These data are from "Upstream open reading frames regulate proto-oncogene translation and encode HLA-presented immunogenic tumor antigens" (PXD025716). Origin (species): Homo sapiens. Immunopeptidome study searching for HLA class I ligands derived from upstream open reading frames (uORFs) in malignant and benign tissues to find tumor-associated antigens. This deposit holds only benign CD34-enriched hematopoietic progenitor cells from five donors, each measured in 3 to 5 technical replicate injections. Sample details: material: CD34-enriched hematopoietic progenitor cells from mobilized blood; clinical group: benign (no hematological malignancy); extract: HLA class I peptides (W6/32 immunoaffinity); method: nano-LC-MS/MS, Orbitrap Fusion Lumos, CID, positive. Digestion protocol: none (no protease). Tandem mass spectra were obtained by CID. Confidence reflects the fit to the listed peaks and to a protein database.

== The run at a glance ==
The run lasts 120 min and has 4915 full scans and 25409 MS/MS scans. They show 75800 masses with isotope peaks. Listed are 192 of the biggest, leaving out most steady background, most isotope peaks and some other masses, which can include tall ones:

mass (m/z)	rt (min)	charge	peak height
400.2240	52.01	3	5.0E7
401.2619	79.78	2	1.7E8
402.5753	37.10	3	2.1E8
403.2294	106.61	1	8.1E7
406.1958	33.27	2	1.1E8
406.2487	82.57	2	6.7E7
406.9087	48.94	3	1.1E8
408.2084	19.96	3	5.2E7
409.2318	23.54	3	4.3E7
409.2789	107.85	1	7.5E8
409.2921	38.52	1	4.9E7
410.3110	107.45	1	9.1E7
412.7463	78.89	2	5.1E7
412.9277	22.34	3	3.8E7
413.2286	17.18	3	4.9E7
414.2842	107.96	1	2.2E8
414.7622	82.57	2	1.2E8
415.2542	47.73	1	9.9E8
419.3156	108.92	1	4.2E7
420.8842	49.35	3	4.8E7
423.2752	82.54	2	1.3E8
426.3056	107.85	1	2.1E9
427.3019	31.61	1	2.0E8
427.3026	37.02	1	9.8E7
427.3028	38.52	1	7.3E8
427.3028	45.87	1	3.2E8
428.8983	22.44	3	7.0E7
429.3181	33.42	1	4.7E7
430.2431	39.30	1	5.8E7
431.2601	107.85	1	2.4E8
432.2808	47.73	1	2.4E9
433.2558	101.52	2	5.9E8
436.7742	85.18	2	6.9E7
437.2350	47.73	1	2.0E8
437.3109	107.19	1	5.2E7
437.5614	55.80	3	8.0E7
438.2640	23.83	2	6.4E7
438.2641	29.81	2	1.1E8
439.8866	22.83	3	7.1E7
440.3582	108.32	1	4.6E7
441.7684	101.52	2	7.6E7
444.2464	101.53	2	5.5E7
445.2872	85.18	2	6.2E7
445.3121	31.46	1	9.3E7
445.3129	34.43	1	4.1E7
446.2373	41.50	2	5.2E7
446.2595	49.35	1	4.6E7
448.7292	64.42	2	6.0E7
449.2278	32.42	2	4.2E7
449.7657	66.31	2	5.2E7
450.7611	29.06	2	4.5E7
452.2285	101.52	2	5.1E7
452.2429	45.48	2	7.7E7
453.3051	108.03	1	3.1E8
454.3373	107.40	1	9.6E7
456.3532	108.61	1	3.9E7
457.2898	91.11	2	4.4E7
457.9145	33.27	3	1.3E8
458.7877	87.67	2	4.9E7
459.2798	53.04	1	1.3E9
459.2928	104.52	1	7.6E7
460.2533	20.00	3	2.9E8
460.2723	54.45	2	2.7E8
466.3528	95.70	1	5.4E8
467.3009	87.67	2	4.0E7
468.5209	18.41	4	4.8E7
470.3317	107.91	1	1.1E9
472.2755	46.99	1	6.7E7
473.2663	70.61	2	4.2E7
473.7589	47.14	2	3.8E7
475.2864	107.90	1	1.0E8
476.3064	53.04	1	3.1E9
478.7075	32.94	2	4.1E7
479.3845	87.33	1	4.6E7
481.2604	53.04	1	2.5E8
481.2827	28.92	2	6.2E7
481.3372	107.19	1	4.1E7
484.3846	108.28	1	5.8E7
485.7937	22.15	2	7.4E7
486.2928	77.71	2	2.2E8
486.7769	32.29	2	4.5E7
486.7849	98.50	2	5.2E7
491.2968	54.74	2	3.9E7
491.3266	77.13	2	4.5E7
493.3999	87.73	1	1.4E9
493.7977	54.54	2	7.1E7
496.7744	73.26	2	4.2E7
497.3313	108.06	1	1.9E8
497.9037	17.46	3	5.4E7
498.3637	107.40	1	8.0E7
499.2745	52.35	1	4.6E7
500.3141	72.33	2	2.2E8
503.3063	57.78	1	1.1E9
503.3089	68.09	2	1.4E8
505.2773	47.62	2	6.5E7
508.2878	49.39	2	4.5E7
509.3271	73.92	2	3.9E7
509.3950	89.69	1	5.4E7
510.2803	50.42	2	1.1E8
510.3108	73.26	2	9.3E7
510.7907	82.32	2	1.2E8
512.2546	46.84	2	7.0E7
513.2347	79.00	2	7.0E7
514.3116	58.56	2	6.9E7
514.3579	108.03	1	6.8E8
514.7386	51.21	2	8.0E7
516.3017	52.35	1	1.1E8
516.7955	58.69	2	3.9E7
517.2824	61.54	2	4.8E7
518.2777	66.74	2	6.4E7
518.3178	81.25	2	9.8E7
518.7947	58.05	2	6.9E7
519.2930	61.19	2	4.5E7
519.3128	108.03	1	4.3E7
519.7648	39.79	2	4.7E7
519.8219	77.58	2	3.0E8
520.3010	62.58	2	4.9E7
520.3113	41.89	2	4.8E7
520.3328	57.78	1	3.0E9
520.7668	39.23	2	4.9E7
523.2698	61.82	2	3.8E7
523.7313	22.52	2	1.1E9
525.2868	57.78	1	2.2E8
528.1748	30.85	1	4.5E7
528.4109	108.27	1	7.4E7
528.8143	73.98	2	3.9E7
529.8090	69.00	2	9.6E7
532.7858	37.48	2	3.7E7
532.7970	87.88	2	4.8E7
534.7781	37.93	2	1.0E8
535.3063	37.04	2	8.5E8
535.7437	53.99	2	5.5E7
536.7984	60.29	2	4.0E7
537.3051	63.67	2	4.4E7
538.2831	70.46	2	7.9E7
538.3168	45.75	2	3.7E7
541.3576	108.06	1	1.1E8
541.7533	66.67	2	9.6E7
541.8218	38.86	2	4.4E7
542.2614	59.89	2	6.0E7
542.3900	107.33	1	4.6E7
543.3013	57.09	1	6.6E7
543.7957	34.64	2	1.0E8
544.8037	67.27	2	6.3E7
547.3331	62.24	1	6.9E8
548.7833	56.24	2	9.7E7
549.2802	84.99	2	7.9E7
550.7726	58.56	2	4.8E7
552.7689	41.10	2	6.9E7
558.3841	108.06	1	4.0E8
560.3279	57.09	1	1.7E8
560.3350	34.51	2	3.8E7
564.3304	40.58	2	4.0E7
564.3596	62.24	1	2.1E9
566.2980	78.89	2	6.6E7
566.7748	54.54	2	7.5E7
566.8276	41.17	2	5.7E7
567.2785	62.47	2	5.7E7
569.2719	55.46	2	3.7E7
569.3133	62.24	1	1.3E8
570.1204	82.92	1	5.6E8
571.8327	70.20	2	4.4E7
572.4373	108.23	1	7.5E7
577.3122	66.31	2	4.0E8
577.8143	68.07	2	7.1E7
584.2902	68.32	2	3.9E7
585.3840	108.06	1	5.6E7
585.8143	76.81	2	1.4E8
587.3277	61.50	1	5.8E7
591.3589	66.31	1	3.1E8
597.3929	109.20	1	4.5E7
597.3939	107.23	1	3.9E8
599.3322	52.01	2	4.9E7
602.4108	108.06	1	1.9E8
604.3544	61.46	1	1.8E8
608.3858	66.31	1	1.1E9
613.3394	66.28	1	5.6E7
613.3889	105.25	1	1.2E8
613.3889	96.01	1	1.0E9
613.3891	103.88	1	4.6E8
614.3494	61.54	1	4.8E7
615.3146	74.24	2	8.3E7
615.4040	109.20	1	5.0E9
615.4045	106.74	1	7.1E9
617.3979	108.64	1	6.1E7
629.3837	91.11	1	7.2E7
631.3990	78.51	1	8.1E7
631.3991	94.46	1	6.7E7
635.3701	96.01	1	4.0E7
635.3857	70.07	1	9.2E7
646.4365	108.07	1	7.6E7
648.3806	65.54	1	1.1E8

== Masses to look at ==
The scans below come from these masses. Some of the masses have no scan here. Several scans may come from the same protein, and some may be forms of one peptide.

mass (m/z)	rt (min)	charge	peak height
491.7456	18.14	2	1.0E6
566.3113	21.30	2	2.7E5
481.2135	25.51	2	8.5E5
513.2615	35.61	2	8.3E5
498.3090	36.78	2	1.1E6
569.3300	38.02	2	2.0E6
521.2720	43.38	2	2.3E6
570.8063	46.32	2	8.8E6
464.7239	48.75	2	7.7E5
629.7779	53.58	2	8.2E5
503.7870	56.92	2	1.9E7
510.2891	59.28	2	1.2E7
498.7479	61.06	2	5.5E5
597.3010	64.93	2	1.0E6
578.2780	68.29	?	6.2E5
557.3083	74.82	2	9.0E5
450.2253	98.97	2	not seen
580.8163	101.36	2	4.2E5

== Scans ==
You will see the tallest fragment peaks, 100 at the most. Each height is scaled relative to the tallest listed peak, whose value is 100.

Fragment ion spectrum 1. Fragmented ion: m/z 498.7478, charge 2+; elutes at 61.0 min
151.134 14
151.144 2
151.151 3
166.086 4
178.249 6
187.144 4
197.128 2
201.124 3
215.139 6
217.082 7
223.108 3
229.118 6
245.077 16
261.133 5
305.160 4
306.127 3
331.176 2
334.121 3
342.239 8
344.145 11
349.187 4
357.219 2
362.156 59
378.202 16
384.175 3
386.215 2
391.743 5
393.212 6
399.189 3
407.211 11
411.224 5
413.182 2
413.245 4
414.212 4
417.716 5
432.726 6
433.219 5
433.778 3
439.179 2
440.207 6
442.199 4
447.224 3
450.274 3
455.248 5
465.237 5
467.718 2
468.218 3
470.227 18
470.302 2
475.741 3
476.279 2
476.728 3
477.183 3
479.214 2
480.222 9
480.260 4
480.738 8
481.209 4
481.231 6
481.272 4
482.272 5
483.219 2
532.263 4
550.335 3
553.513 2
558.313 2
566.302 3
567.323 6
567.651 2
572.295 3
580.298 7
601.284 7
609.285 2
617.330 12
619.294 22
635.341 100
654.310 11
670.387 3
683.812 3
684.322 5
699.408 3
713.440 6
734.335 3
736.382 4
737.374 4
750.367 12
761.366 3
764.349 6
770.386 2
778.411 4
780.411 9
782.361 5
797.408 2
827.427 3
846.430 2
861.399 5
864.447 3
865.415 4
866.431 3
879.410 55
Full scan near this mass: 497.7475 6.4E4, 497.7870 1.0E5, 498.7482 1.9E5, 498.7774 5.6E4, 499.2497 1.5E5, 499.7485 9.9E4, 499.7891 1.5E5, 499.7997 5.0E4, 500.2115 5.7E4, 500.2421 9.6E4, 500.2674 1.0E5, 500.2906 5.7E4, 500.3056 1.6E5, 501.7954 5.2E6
Candidate: TLYSGLDEV [firm, 99%]
From: Cyclic AMP-dependent transcription factor ATF-6 beta (ATF6B, Q99941)
What each peak is: y3 +DEV (362.156), y5 +GL (532.263), y6 +S (619.294), y7 +Y (782.361), b2 +TL (215.139), b3 +Y (378.202), b4 +S (465.237), b6 +GL (635.341), b7 +D (750.367), b8 +E (879.410), y2-18 (229.118), y3-18 (344.145), y6-18 (601.284), y7-18 (764.349), b2-18 (197.128), b4-18 (447.224), b6-18 (617.330), b8-18 (861.399), a2 (187.144), internal-DE-28 (217.082), internal-DE (245.077)

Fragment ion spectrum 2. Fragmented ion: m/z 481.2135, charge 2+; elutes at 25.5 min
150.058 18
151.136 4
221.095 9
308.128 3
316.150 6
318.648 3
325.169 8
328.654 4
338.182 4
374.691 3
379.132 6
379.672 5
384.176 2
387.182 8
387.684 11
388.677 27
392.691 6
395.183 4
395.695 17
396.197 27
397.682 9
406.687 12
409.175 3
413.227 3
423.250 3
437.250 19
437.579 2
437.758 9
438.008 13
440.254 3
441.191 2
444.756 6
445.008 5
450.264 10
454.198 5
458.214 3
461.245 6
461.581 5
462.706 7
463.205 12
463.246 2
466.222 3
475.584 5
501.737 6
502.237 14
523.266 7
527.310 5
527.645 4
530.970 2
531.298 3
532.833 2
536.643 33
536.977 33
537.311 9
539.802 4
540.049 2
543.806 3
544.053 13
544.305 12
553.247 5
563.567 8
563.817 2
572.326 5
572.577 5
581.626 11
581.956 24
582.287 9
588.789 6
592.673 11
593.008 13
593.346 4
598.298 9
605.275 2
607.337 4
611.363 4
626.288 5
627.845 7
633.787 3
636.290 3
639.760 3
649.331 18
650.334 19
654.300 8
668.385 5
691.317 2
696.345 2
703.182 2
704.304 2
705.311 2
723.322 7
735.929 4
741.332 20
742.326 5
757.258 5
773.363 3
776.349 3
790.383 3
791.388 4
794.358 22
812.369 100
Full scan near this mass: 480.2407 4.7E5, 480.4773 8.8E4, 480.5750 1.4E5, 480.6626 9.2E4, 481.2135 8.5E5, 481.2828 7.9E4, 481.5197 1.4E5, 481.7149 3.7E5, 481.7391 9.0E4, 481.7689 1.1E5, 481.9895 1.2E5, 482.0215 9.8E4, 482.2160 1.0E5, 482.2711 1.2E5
Candidate: WAHASTSAM [firm, 99%]
From: Cathepsin Z (CTSZ, Q9UBR2)
What each peak is: y1 +M (150.058), y2 +A (221.095), y3 +S (308.128), y4 +T (409.175), y7 +HAS (704.304), b3 +WAH (395.183), b4 +A (466.222), b5 +S (553.247), b6 +T (654.300), b7 +S (741.332), b8 +A (812.369), b8(2+) (406.687), b6-18 (636.290), b6-18(2+) (318.648), b7-18 (723.322), b8-18 (794.358), b8-18(2+) (397.682)

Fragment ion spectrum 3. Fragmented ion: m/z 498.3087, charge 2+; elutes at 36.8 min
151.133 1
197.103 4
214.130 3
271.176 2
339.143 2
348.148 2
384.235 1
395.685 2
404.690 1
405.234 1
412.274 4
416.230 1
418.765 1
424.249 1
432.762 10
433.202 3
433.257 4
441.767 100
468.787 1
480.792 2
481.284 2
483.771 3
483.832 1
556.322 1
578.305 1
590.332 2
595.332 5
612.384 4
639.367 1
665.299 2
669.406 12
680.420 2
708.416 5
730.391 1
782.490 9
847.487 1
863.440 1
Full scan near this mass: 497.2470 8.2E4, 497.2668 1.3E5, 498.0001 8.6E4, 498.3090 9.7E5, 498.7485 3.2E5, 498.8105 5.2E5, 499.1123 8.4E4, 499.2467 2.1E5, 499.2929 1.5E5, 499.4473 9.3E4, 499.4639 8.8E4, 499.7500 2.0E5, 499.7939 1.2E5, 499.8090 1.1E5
Candidate: GRIGPNIRL [firm, 99%]
From: Protein-tyrosine kinase 2-beta (PTK2B, Q14289)
What each peak is: y5 (612.384), y6 +G (669.406), y7 +I (782.490), b2 +GR (214.130), b4 +IG (384.235), b5 +P (481.284), b6 +N (595.332), b7 +I (708.416), b8(2+) +R (432.762), y2-17 (271.176), b2-17 (197.103), b6-17 (578.305), b8-17 (847.487), b8-17(2+) (424.249), a7 (680.420)

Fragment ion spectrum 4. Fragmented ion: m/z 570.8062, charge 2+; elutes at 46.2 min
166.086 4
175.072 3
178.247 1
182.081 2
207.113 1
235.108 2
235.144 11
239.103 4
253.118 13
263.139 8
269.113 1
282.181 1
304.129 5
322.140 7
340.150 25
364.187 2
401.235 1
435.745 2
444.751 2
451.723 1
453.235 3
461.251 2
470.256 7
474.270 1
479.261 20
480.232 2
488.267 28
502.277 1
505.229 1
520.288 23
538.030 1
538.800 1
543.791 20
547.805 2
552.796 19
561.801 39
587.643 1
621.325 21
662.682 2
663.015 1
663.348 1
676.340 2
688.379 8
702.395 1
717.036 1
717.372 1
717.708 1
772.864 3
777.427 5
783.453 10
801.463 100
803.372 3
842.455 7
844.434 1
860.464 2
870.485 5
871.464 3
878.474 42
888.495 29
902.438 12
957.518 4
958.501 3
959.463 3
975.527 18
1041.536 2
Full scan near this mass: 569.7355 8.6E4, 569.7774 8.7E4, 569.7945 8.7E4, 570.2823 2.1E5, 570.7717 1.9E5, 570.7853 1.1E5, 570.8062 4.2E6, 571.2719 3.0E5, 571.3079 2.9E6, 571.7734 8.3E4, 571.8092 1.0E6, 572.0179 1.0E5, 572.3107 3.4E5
Candidate: VYTRPAISSF [firm, 99%]
From: Nuclear pore complex protein Nup153 (NUP153, P49790)
What each peak is: y1 +F (166.086), y2 +S (253.118), y3 +S (340.150), y4 +I (453.235), y6 +PA (621.325), y7 +R (777.427), y8 +T (878.474), y9 +Y (1041.536), b2 +VY (263.139), b3 +T (364.187), b4 +R (520.288), b6 +PA (688.379), b7 +I (801.463), b7(2+) (401.235), b8 +S (888.495), b8(2+) (444.751), b9 +S (975.527), b9(2+) (488.267), y2-18 (235.108), y3-18 (322.140), y8-18 (860.464), b4-18 (502.277), b7-18 (783.453), b8-18 (870.485), b8-17 (871.464), b8-18(2+) (435.745), b9-18 (957.518), b9-17 (958.501), b9-18(2+) (479.261), a2 (235.144), prec-18(2+) (561.801), internal-SS (175.072), internal-PAI (282.181)

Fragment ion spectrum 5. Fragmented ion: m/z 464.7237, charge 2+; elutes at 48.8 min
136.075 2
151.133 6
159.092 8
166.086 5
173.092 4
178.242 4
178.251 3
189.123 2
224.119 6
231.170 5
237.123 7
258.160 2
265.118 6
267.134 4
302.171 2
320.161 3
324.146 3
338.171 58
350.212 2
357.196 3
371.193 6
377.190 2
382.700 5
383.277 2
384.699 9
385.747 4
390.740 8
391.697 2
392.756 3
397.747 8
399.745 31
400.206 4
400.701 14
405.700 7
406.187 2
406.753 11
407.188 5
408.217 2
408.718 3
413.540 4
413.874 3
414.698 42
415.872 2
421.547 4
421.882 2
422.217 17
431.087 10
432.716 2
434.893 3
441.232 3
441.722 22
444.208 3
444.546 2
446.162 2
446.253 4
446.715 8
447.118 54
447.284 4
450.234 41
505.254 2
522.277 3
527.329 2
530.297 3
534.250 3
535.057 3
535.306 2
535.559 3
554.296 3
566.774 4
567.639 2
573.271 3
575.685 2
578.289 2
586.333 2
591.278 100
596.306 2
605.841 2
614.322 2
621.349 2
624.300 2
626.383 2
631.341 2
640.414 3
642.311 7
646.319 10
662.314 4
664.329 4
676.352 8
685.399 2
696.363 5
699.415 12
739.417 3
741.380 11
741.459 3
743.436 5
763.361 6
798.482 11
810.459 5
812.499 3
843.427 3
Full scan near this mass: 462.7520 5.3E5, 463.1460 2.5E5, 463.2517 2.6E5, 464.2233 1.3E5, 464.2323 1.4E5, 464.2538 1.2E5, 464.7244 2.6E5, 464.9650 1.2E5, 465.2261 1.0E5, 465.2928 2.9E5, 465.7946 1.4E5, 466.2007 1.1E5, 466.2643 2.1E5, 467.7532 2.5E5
Candidate: TYPTGAATF [good, 90%]
From: Zinc finger E-box-binding homeobox 2 (ZEB2, O60315)
What each peak is: y1 +F (166.086), y2 +T (267.134), y3 +A (338.171), y7 (664.329), b2 +TY (265.118), b6 (591.278), b7 +A (662.314), b8 +T (763.361), y3-18 (320.161), y7-18 (646.319), b6-18 (573.271), a2 (237.123), imm. Y (136.075)

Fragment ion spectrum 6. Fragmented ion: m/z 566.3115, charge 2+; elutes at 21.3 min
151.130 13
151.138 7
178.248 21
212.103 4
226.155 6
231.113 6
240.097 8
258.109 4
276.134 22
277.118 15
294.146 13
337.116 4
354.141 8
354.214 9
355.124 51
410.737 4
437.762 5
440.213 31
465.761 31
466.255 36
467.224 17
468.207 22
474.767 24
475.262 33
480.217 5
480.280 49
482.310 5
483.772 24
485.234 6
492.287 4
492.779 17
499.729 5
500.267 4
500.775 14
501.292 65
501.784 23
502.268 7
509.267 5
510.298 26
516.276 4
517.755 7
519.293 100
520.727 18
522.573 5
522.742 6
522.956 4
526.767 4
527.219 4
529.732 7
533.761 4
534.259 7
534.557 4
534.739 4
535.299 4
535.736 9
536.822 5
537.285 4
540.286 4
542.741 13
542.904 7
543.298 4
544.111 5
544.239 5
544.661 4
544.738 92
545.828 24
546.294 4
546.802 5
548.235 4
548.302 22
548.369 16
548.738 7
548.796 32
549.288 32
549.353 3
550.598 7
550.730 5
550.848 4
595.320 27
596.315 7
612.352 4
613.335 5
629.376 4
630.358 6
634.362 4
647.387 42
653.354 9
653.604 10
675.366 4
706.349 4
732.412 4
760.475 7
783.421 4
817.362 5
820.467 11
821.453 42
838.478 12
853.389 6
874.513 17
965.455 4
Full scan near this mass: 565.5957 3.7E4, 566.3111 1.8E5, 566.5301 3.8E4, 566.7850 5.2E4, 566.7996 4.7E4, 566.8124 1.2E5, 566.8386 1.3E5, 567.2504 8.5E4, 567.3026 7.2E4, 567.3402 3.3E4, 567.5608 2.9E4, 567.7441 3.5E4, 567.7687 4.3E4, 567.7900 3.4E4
Candidate: QENLKPKQF [firm, 99%]
From: Protein-tyrosine kinase 2-beta (PTK2B, Q14289)
What each peak is: y2 +QF (294.146), y4 +PK (519.293), y5 +K (647.387), y6 +L (760.475), y7 +N (874.513), y7(2+) (437.762), b2 +QE (258.109), b4 +NL (485.234), b5 +K (613.335), b7 +PK (838.478), b8(2+) +Q (483.772), y2-18 (276.134), y2-17 (277.118), y4-17 (502.268), y5-17 (630.358), b2-18 (240.097), b3-18 (354.141), b3-17 (355.124), b4-18 (467.224), b4-17 (468.207), b5-18 (595.320), b7-18 (820.467), b7-17 (821.453), b7-18(2+) (410.737), b8-18(2+) (474.767), b8-17(2+) (475.262), internal-PKQ (354.214), internal-KPKQ (482.310)

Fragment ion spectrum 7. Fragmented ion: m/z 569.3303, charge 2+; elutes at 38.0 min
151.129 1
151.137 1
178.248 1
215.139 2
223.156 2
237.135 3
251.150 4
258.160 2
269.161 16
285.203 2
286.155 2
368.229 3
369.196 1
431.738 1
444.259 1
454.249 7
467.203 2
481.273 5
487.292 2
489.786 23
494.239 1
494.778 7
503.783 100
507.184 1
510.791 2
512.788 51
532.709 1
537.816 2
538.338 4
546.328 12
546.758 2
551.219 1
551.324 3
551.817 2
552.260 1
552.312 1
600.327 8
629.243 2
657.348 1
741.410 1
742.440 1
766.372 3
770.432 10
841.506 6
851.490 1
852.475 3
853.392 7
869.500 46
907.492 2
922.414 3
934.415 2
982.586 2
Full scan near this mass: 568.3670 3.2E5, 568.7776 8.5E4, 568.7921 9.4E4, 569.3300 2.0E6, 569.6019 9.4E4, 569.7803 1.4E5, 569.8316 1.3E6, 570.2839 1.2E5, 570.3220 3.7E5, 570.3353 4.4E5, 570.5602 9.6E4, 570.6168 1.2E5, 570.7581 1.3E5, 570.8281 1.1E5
Candidate: KRWEGLVHI [firm, 99%]
From: ATP-dependent RNA helicase DHX8 (DHX8, Q14562)
What each peak is: y2 +HI (269.161), y3 +V (368.229), y5 +GL (538.338), b2 +KR (285.203), b4 +WE (600.327), b5 +G (657.348), b6 +L (770.432), b7 +V (869.500), b8(2+) +H (503.783), y2-18 (251.150), b7-18 (851.490), b7-17 (852.475), b8-18(2+) (494.778), a6 (742.440), a7 (841.506), internal-VH (237.135)

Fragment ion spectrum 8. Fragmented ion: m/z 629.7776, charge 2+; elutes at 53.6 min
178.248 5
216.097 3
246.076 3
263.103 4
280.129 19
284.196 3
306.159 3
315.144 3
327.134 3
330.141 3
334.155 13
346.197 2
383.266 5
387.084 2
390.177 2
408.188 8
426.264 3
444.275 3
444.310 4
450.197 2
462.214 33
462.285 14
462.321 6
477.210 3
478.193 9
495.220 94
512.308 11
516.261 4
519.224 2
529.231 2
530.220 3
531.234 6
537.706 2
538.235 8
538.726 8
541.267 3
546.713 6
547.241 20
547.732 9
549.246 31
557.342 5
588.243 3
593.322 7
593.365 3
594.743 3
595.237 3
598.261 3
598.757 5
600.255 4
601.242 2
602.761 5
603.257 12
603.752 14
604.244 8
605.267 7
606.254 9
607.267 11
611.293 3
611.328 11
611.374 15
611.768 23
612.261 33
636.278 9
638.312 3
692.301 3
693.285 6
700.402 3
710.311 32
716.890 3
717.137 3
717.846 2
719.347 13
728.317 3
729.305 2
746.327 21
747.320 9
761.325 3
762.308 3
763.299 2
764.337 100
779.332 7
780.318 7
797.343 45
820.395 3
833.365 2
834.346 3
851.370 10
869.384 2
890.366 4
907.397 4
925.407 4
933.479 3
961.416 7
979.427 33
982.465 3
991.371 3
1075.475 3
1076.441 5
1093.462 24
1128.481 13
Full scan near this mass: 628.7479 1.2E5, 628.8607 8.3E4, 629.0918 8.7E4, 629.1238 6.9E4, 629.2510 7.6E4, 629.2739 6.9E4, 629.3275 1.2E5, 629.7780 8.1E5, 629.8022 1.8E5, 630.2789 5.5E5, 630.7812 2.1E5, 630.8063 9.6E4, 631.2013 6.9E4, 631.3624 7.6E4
Candidate: FWQSSQSQNF [firm, 99%]
From: Torsin-1A-interacting protein 1 (TOR1AIP1, Q5JTV8)
What each peak is: y2 +NF (280.129), y3 +Q (408.188), y4 +S (495.220), y6 +SQ (710.311), y7 +S (797.343), y8 +Q (925.407), b2 +FW (334.155), b3 +Q (462.214), b4 +S (549.246), b5 +S (636.278), b6 +Q (764.337), b7 +S (851.370), b8 +Q (979.427), b9 +N (1093.462), y2-17 (263.103), y3-18 (390.177), y4-18 (477.210), y4-17 (478.193), y5-18 (605.267), y5-17 (606.254), y6-18 (692.301), y6-17 (693.285), y7-18 (779.332), y7-17 (780.318), y8-18 (907.397), b4-18 (531.234), b6-18 (746.327), b7-18 (833.365), b7-17 (834.346), b8-18 (961.416), b9-17 (1076.441), a2 (306.159), internal-QS (216.097), internal-WQ (315.144), internal-SQN (330.141)

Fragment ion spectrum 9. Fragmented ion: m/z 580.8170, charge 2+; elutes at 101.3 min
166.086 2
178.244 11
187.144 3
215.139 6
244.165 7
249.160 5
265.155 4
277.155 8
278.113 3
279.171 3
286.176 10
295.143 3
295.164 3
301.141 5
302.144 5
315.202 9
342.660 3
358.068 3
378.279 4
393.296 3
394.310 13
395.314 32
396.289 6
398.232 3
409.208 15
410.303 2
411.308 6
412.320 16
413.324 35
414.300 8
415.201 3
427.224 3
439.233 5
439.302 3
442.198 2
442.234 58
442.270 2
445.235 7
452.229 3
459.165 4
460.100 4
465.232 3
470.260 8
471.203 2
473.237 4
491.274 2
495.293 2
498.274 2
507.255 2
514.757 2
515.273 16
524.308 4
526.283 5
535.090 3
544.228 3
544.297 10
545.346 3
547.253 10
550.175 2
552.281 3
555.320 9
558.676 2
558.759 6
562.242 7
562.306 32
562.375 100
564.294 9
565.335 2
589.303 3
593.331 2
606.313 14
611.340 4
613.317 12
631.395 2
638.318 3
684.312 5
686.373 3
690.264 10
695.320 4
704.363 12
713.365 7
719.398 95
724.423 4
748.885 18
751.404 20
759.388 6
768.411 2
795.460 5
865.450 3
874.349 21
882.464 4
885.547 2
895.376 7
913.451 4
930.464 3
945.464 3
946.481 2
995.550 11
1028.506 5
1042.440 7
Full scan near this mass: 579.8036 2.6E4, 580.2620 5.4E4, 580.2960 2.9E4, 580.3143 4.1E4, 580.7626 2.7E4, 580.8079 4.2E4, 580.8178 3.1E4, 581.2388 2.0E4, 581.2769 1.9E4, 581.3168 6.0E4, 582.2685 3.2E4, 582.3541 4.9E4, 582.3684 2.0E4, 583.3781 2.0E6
Candidate: IYTDIIYIF [good, 95%]
From: Protein lifeguard 3 (TMBIM1, Q969X1)
What each peak is: y1 +F (166.086), y2 +I (279.171), y3 +Y (442.234), y4 +I (555.320), b2 +IY (277.155), b5 +TDI (606.313), b6 +I (719.398), b7 +Y (882.464), b8 +I (995.550), a2 (249.160)

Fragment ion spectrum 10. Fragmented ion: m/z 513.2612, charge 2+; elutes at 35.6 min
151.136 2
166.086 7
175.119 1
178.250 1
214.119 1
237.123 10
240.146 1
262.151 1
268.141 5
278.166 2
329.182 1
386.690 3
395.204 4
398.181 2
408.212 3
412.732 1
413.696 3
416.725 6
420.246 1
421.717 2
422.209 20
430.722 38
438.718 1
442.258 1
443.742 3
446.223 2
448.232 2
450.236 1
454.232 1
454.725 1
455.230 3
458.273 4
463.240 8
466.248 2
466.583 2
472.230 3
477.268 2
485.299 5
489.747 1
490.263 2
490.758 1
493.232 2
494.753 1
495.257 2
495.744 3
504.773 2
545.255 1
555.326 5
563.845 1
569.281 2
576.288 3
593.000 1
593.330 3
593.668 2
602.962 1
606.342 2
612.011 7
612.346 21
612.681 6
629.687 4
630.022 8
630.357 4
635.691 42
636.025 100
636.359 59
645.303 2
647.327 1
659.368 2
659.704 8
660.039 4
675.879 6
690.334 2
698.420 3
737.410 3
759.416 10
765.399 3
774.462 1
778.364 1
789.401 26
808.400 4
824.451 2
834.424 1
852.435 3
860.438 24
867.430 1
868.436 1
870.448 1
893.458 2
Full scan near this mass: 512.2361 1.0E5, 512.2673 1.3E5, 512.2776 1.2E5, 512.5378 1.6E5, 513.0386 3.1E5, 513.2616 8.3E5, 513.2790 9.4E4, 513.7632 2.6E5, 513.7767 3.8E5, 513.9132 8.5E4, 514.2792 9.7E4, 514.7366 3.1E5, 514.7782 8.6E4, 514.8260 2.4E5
Candidate: GRYAQNVAF [firm, 99%]
From: Zinc finger protein 32 (ZNF32, P17041)
What each peak is: y1 +F (166.086), y2 +A (237.123), y4 +NV (450.236), b4 (448.232), b5 +Q (576.288), b6 +N (690.334), b7 +V (789.401), b7(2+) (395.204), b8 +A (860.438), b8(2+) (430.722), b7-17(2+) (386.690), b8-18(2+) (421.717), b8-17(2+) (422.209)

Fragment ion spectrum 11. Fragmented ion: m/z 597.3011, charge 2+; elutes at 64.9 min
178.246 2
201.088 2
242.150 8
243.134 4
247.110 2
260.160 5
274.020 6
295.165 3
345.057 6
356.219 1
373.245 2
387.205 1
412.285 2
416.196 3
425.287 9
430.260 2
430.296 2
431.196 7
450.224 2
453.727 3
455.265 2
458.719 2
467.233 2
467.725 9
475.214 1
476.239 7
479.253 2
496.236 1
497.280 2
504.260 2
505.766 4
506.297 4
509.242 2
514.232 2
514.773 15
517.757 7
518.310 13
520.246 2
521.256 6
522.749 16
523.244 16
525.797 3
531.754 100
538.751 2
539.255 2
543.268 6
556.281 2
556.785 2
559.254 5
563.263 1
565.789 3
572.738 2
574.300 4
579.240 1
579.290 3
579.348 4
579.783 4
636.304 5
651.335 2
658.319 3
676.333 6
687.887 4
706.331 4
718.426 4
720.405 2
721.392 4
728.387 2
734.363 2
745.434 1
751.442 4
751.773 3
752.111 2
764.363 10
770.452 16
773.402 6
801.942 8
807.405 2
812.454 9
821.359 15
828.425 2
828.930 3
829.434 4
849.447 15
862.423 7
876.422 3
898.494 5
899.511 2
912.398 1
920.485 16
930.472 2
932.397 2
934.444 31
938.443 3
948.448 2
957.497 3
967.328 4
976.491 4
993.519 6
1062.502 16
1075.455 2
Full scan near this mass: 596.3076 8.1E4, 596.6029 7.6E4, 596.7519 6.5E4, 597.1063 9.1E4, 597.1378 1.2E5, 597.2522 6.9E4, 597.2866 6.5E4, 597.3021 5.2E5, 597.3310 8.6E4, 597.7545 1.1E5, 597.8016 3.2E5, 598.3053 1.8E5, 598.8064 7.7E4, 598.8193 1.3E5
Candidate: AEWRYDLQI [firm, 99%]
From: Protein-tyrosine kinase 2-beta (PTK2B, Q14289)
What each peak is: y2 +QI (260.160), y3 +L (373.245), y5 +YD (651.335), y7 +WR (993.519), b2 +AE (201.088), b4 +WR (543.268), b5 +Y (706.331), b6 +D (821.359), b7 +L (934.444), b7(2+) (467.725), b8 +Q (1062.502), b8(2+) (531.754), y2-18 (242.150), y2-17 (243.134), y3-17 (356.219), y7-17 (976.491), b7-18(2+) (458.719), b8-18(2+) (522.749), b8-17(2+) (523.244)

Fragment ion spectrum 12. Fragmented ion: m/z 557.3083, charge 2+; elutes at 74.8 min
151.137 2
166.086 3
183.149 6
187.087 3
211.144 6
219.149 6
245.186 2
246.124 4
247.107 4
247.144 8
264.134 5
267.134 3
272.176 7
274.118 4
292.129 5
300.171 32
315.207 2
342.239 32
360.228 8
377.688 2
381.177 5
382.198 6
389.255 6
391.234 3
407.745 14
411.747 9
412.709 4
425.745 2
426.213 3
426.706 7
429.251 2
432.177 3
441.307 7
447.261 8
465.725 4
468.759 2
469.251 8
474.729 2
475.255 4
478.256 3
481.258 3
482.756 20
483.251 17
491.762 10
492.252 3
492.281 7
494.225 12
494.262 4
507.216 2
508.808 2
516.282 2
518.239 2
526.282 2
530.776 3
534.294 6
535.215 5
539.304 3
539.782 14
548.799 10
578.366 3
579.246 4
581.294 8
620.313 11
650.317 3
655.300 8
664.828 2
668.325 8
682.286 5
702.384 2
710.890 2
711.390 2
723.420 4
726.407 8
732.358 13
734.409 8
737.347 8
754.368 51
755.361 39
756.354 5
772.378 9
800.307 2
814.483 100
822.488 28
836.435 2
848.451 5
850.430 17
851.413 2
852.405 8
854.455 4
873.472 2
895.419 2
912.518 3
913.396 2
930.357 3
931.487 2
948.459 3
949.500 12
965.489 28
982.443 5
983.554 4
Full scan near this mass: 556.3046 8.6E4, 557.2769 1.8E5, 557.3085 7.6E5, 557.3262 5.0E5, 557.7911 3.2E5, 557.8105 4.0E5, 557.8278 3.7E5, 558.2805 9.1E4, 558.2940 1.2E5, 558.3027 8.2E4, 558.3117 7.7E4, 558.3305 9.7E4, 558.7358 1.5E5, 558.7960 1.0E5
Candidate: QYPFHVPLL [firm, 99%]
From: Lymphotoxin-alpha (LTA, P01374)
What each peak is: y2 +LL (245.186), y3 +P (342.239), y4 +V (441.307), y5 +H (578.366), y7 +PF (822.488), y7(2+) (411.747), b2 +QY (292.129), b6 (772.378), b8(2+) +PL (491.762), b2-18 (274.118), b4-18 (518.239), b5-18 (655.300), b6-18 (754.368), b6-18(2+) (377.688), b7-18 (851.413), b7-17 (852.405), b7-18(2+) (426.213), b7-17(2+) (426.706), b8-17 (965.489), b8-18(2+) (482.756), b8-17(2+) (483.251), a2 (264.134), prec-17(2+) (548.799), internal-PFHV (481.258)
Another precursor seems to contribute: KLFPDTPLAL, charge 2, m/z 557.83; its peaks: b3 (389.255), b6 (702.384), y7 (726.407), y8 (873.472), b8 (912.518), b9 (983.554)

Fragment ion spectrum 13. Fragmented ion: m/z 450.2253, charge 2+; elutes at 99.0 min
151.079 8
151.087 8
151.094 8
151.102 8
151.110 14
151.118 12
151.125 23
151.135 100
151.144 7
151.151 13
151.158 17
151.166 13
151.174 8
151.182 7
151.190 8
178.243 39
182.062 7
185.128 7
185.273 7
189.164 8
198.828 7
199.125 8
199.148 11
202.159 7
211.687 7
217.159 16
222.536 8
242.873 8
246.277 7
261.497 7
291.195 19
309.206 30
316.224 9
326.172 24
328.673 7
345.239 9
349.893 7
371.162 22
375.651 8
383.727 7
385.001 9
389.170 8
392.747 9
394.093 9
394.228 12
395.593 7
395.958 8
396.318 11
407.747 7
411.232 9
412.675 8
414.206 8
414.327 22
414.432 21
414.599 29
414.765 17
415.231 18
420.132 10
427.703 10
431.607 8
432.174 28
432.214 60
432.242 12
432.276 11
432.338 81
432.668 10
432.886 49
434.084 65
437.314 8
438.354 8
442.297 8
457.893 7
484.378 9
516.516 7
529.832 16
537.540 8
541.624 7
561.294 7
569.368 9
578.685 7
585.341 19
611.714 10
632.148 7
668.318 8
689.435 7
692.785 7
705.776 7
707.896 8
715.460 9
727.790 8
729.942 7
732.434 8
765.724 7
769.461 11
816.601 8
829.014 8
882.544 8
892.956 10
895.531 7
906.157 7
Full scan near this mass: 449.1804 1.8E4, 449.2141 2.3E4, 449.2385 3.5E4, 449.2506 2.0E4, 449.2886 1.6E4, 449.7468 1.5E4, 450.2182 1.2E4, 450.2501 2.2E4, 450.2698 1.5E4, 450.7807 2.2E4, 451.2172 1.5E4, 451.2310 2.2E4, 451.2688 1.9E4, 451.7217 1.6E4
Candidate: unassigned

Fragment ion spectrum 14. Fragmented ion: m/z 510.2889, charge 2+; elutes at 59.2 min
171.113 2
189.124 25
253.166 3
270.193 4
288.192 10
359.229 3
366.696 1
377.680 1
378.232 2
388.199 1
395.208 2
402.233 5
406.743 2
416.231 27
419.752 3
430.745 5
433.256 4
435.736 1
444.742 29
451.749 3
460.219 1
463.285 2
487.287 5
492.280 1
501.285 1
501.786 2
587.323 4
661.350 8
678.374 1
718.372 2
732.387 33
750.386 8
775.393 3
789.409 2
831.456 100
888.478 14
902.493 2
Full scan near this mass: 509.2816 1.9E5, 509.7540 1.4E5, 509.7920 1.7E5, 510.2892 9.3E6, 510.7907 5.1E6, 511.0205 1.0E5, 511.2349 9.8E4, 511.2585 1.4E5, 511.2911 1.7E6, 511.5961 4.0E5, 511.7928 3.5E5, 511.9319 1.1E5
Candidate: LRYPMAVGL [firm, 99%]
From: Large ribosomal subunit protein eL36 (RPL36, Q9Y3U8)
What each peak is: y2 +GL (189.124), y3 +V (288.192), y4 +A (359.229), y6 +PM (587.323), y7 +Y (750.386), b2 +LR (270.193), b3 +Y (433.256), b5 +PM (661.350), b6 +A (732.387), b6(2+) (366.696), b7 +V (831.456), b7(2+) (416.231), b8 +G (888.478), b8(2+) (444.742), y2-18 (171.113), b2-17 (253.166), b8-18(2+) (435.736), prec-18(2+) (501.285)

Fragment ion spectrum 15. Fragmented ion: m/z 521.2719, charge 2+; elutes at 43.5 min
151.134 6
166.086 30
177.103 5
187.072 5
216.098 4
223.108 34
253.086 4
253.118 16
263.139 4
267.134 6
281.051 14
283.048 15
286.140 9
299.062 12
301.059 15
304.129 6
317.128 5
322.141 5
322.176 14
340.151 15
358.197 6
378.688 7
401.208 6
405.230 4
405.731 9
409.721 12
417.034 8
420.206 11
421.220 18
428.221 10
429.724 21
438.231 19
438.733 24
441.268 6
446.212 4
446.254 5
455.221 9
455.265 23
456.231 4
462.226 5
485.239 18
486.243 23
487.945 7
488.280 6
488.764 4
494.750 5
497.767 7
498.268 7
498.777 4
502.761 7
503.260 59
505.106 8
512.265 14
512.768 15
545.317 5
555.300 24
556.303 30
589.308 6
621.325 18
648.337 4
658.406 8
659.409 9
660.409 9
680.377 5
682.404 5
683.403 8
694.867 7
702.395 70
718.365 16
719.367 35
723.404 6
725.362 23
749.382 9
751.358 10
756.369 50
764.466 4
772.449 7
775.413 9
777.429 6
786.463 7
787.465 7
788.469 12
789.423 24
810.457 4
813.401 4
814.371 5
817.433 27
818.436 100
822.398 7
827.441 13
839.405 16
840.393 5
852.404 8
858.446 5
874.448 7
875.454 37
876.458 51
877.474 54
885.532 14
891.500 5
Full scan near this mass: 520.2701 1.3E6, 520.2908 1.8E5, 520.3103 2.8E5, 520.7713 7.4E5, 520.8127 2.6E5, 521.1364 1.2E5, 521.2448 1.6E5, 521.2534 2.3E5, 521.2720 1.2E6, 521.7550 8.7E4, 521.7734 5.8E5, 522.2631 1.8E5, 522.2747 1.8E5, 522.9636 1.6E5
Against scan 4, this peptide measures about 99.07 Da lighter. The peaks in common include that scan's y1, y2, y3, y6 and y7. Moved by the same mass: scan 4's b4 to 421.220 (b3 here), b6 to 589.308 (b5 here), b7 to 702.395 (b6 here), b8 to 789.423 (b7 here), b9 to 876.458 (b8 here).
Candidate: YTRPAISSF [firm, 99%]
From: Nuclear pore complex protein Nup153 (NUP153, P49790)
What each peak is: y1 +F (166.086), y2 +S (253.118), y3 +S (340.151), y6 +PAI (621.325), y7 +R (777.429), b3 +YTR (421.220), b5 +PA (589.308), b6 +I (702.395), b7 +S (789.423), b8 +S (876.458), b8(2+) (438.733), y3-18 (322.141), b8-18 (858.446), b8-18(2+) (429.724), prec-18(2+) (512.265), prec-18(2+) isotope (512.768)

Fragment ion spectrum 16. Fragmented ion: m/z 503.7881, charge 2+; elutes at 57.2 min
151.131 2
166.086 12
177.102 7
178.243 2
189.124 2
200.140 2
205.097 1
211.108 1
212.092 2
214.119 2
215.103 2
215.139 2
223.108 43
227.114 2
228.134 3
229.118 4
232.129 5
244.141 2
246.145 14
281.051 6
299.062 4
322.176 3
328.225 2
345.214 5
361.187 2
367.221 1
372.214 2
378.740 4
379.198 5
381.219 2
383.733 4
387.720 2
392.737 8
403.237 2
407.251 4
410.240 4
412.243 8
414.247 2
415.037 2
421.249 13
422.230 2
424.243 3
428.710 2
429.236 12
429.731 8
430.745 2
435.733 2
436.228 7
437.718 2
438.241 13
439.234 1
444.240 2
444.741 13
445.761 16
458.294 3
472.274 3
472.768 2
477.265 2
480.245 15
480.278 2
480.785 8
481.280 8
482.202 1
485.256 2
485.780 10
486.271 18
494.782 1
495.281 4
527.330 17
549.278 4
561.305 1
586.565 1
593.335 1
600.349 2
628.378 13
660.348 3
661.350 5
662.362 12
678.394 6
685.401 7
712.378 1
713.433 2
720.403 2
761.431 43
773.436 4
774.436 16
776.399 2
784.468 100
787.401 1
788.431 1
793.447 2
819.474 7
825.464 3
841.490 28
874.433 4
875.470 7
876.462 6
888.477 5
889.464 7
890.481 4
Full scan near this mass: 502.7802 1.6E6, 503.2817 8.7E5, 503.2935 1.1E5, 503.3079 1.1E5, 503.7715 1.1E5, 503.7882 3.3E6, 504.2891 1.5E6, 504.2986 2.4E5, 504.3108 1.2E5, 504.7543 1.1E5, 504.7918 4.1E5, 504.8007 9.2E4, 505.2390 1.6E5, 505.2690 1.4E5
Candidate: GRISITGVGF [firm, 99%]
From: PRELI domain-containing protein 2 (PRELID2, Q8N945)
What each peak is: y1 +F (166.086), y2 +G (223.108), y3 +V (322.176), y4 +G (379.198), y5 +T (480.245), y6 +I (593.335), y8 +IS (793.447), b4 (414.247), b5 +I (527.330), b6 +T (628.378), b7 +G (685.401), b8 +V (784.468), b8(2+) (392.737), b9 +G (841.490), b9(2+) (421.249), y2-18 (205.097), y4-18 (361.187), b8-18(2+) (383.733), b9-18(2+) (412.243), prec-18(2+) (494.782), internal-GVG (214.119), internal-IT (215.139)

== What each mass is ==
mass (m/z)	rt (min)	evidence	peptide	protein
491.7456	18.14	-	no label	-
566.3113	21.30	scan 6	QENLKPKQF	PTK2B
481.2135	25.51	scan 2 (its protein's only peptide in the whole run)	WAHASTSAM	CTSZ (rests on one peptide)
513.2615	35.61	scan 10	GRYAQNVAF	ZNF32
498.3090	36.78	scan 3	GRIGPNIRL	PTK2B
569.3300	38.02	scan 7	KRWEGLVHI	DHX8
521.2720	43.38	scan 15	YTRPAISSF	NUP153
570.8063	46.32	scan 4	VYTRPAISSF	NUP153
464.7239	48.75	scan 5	TYPTGAATF	ZEB2
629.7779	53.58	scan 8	FWQSSQSQNF	TOR1AIP1
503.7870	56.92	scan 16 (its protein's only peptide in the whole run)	GRISITGVGF	PRELID2 (rests on one peptide)
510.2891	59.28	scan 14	LRYPMAVGL	RPL36
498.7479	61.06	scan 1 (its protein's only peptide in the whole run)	TLYSGLDEV	ATF6B (rests on one peptide)
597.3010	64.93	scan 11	AEWRYDLQI	PTK2B
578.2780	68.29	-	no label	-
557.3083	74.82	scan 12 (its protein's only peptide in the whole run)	QYPFHVPLL	LTA (rests on one peptide)
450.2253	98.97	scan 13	no label	-
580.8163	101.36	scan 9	IYTDIIYIF	TMBIM1

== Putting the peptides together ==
- Scans 3, 6 and 11: 3 peptides of Protein-tyrosine kinase 2-beta (PTK2B, Q14289). These scans cover residues 78-86, 125-133 and 219-227 of its 1009 residues.
- Scans 4 and 15: 2 peptides of Nuclear pore complex protein Nup153 (NUP153, P49790). These scans cover residues 636-645 of its 1475 residues.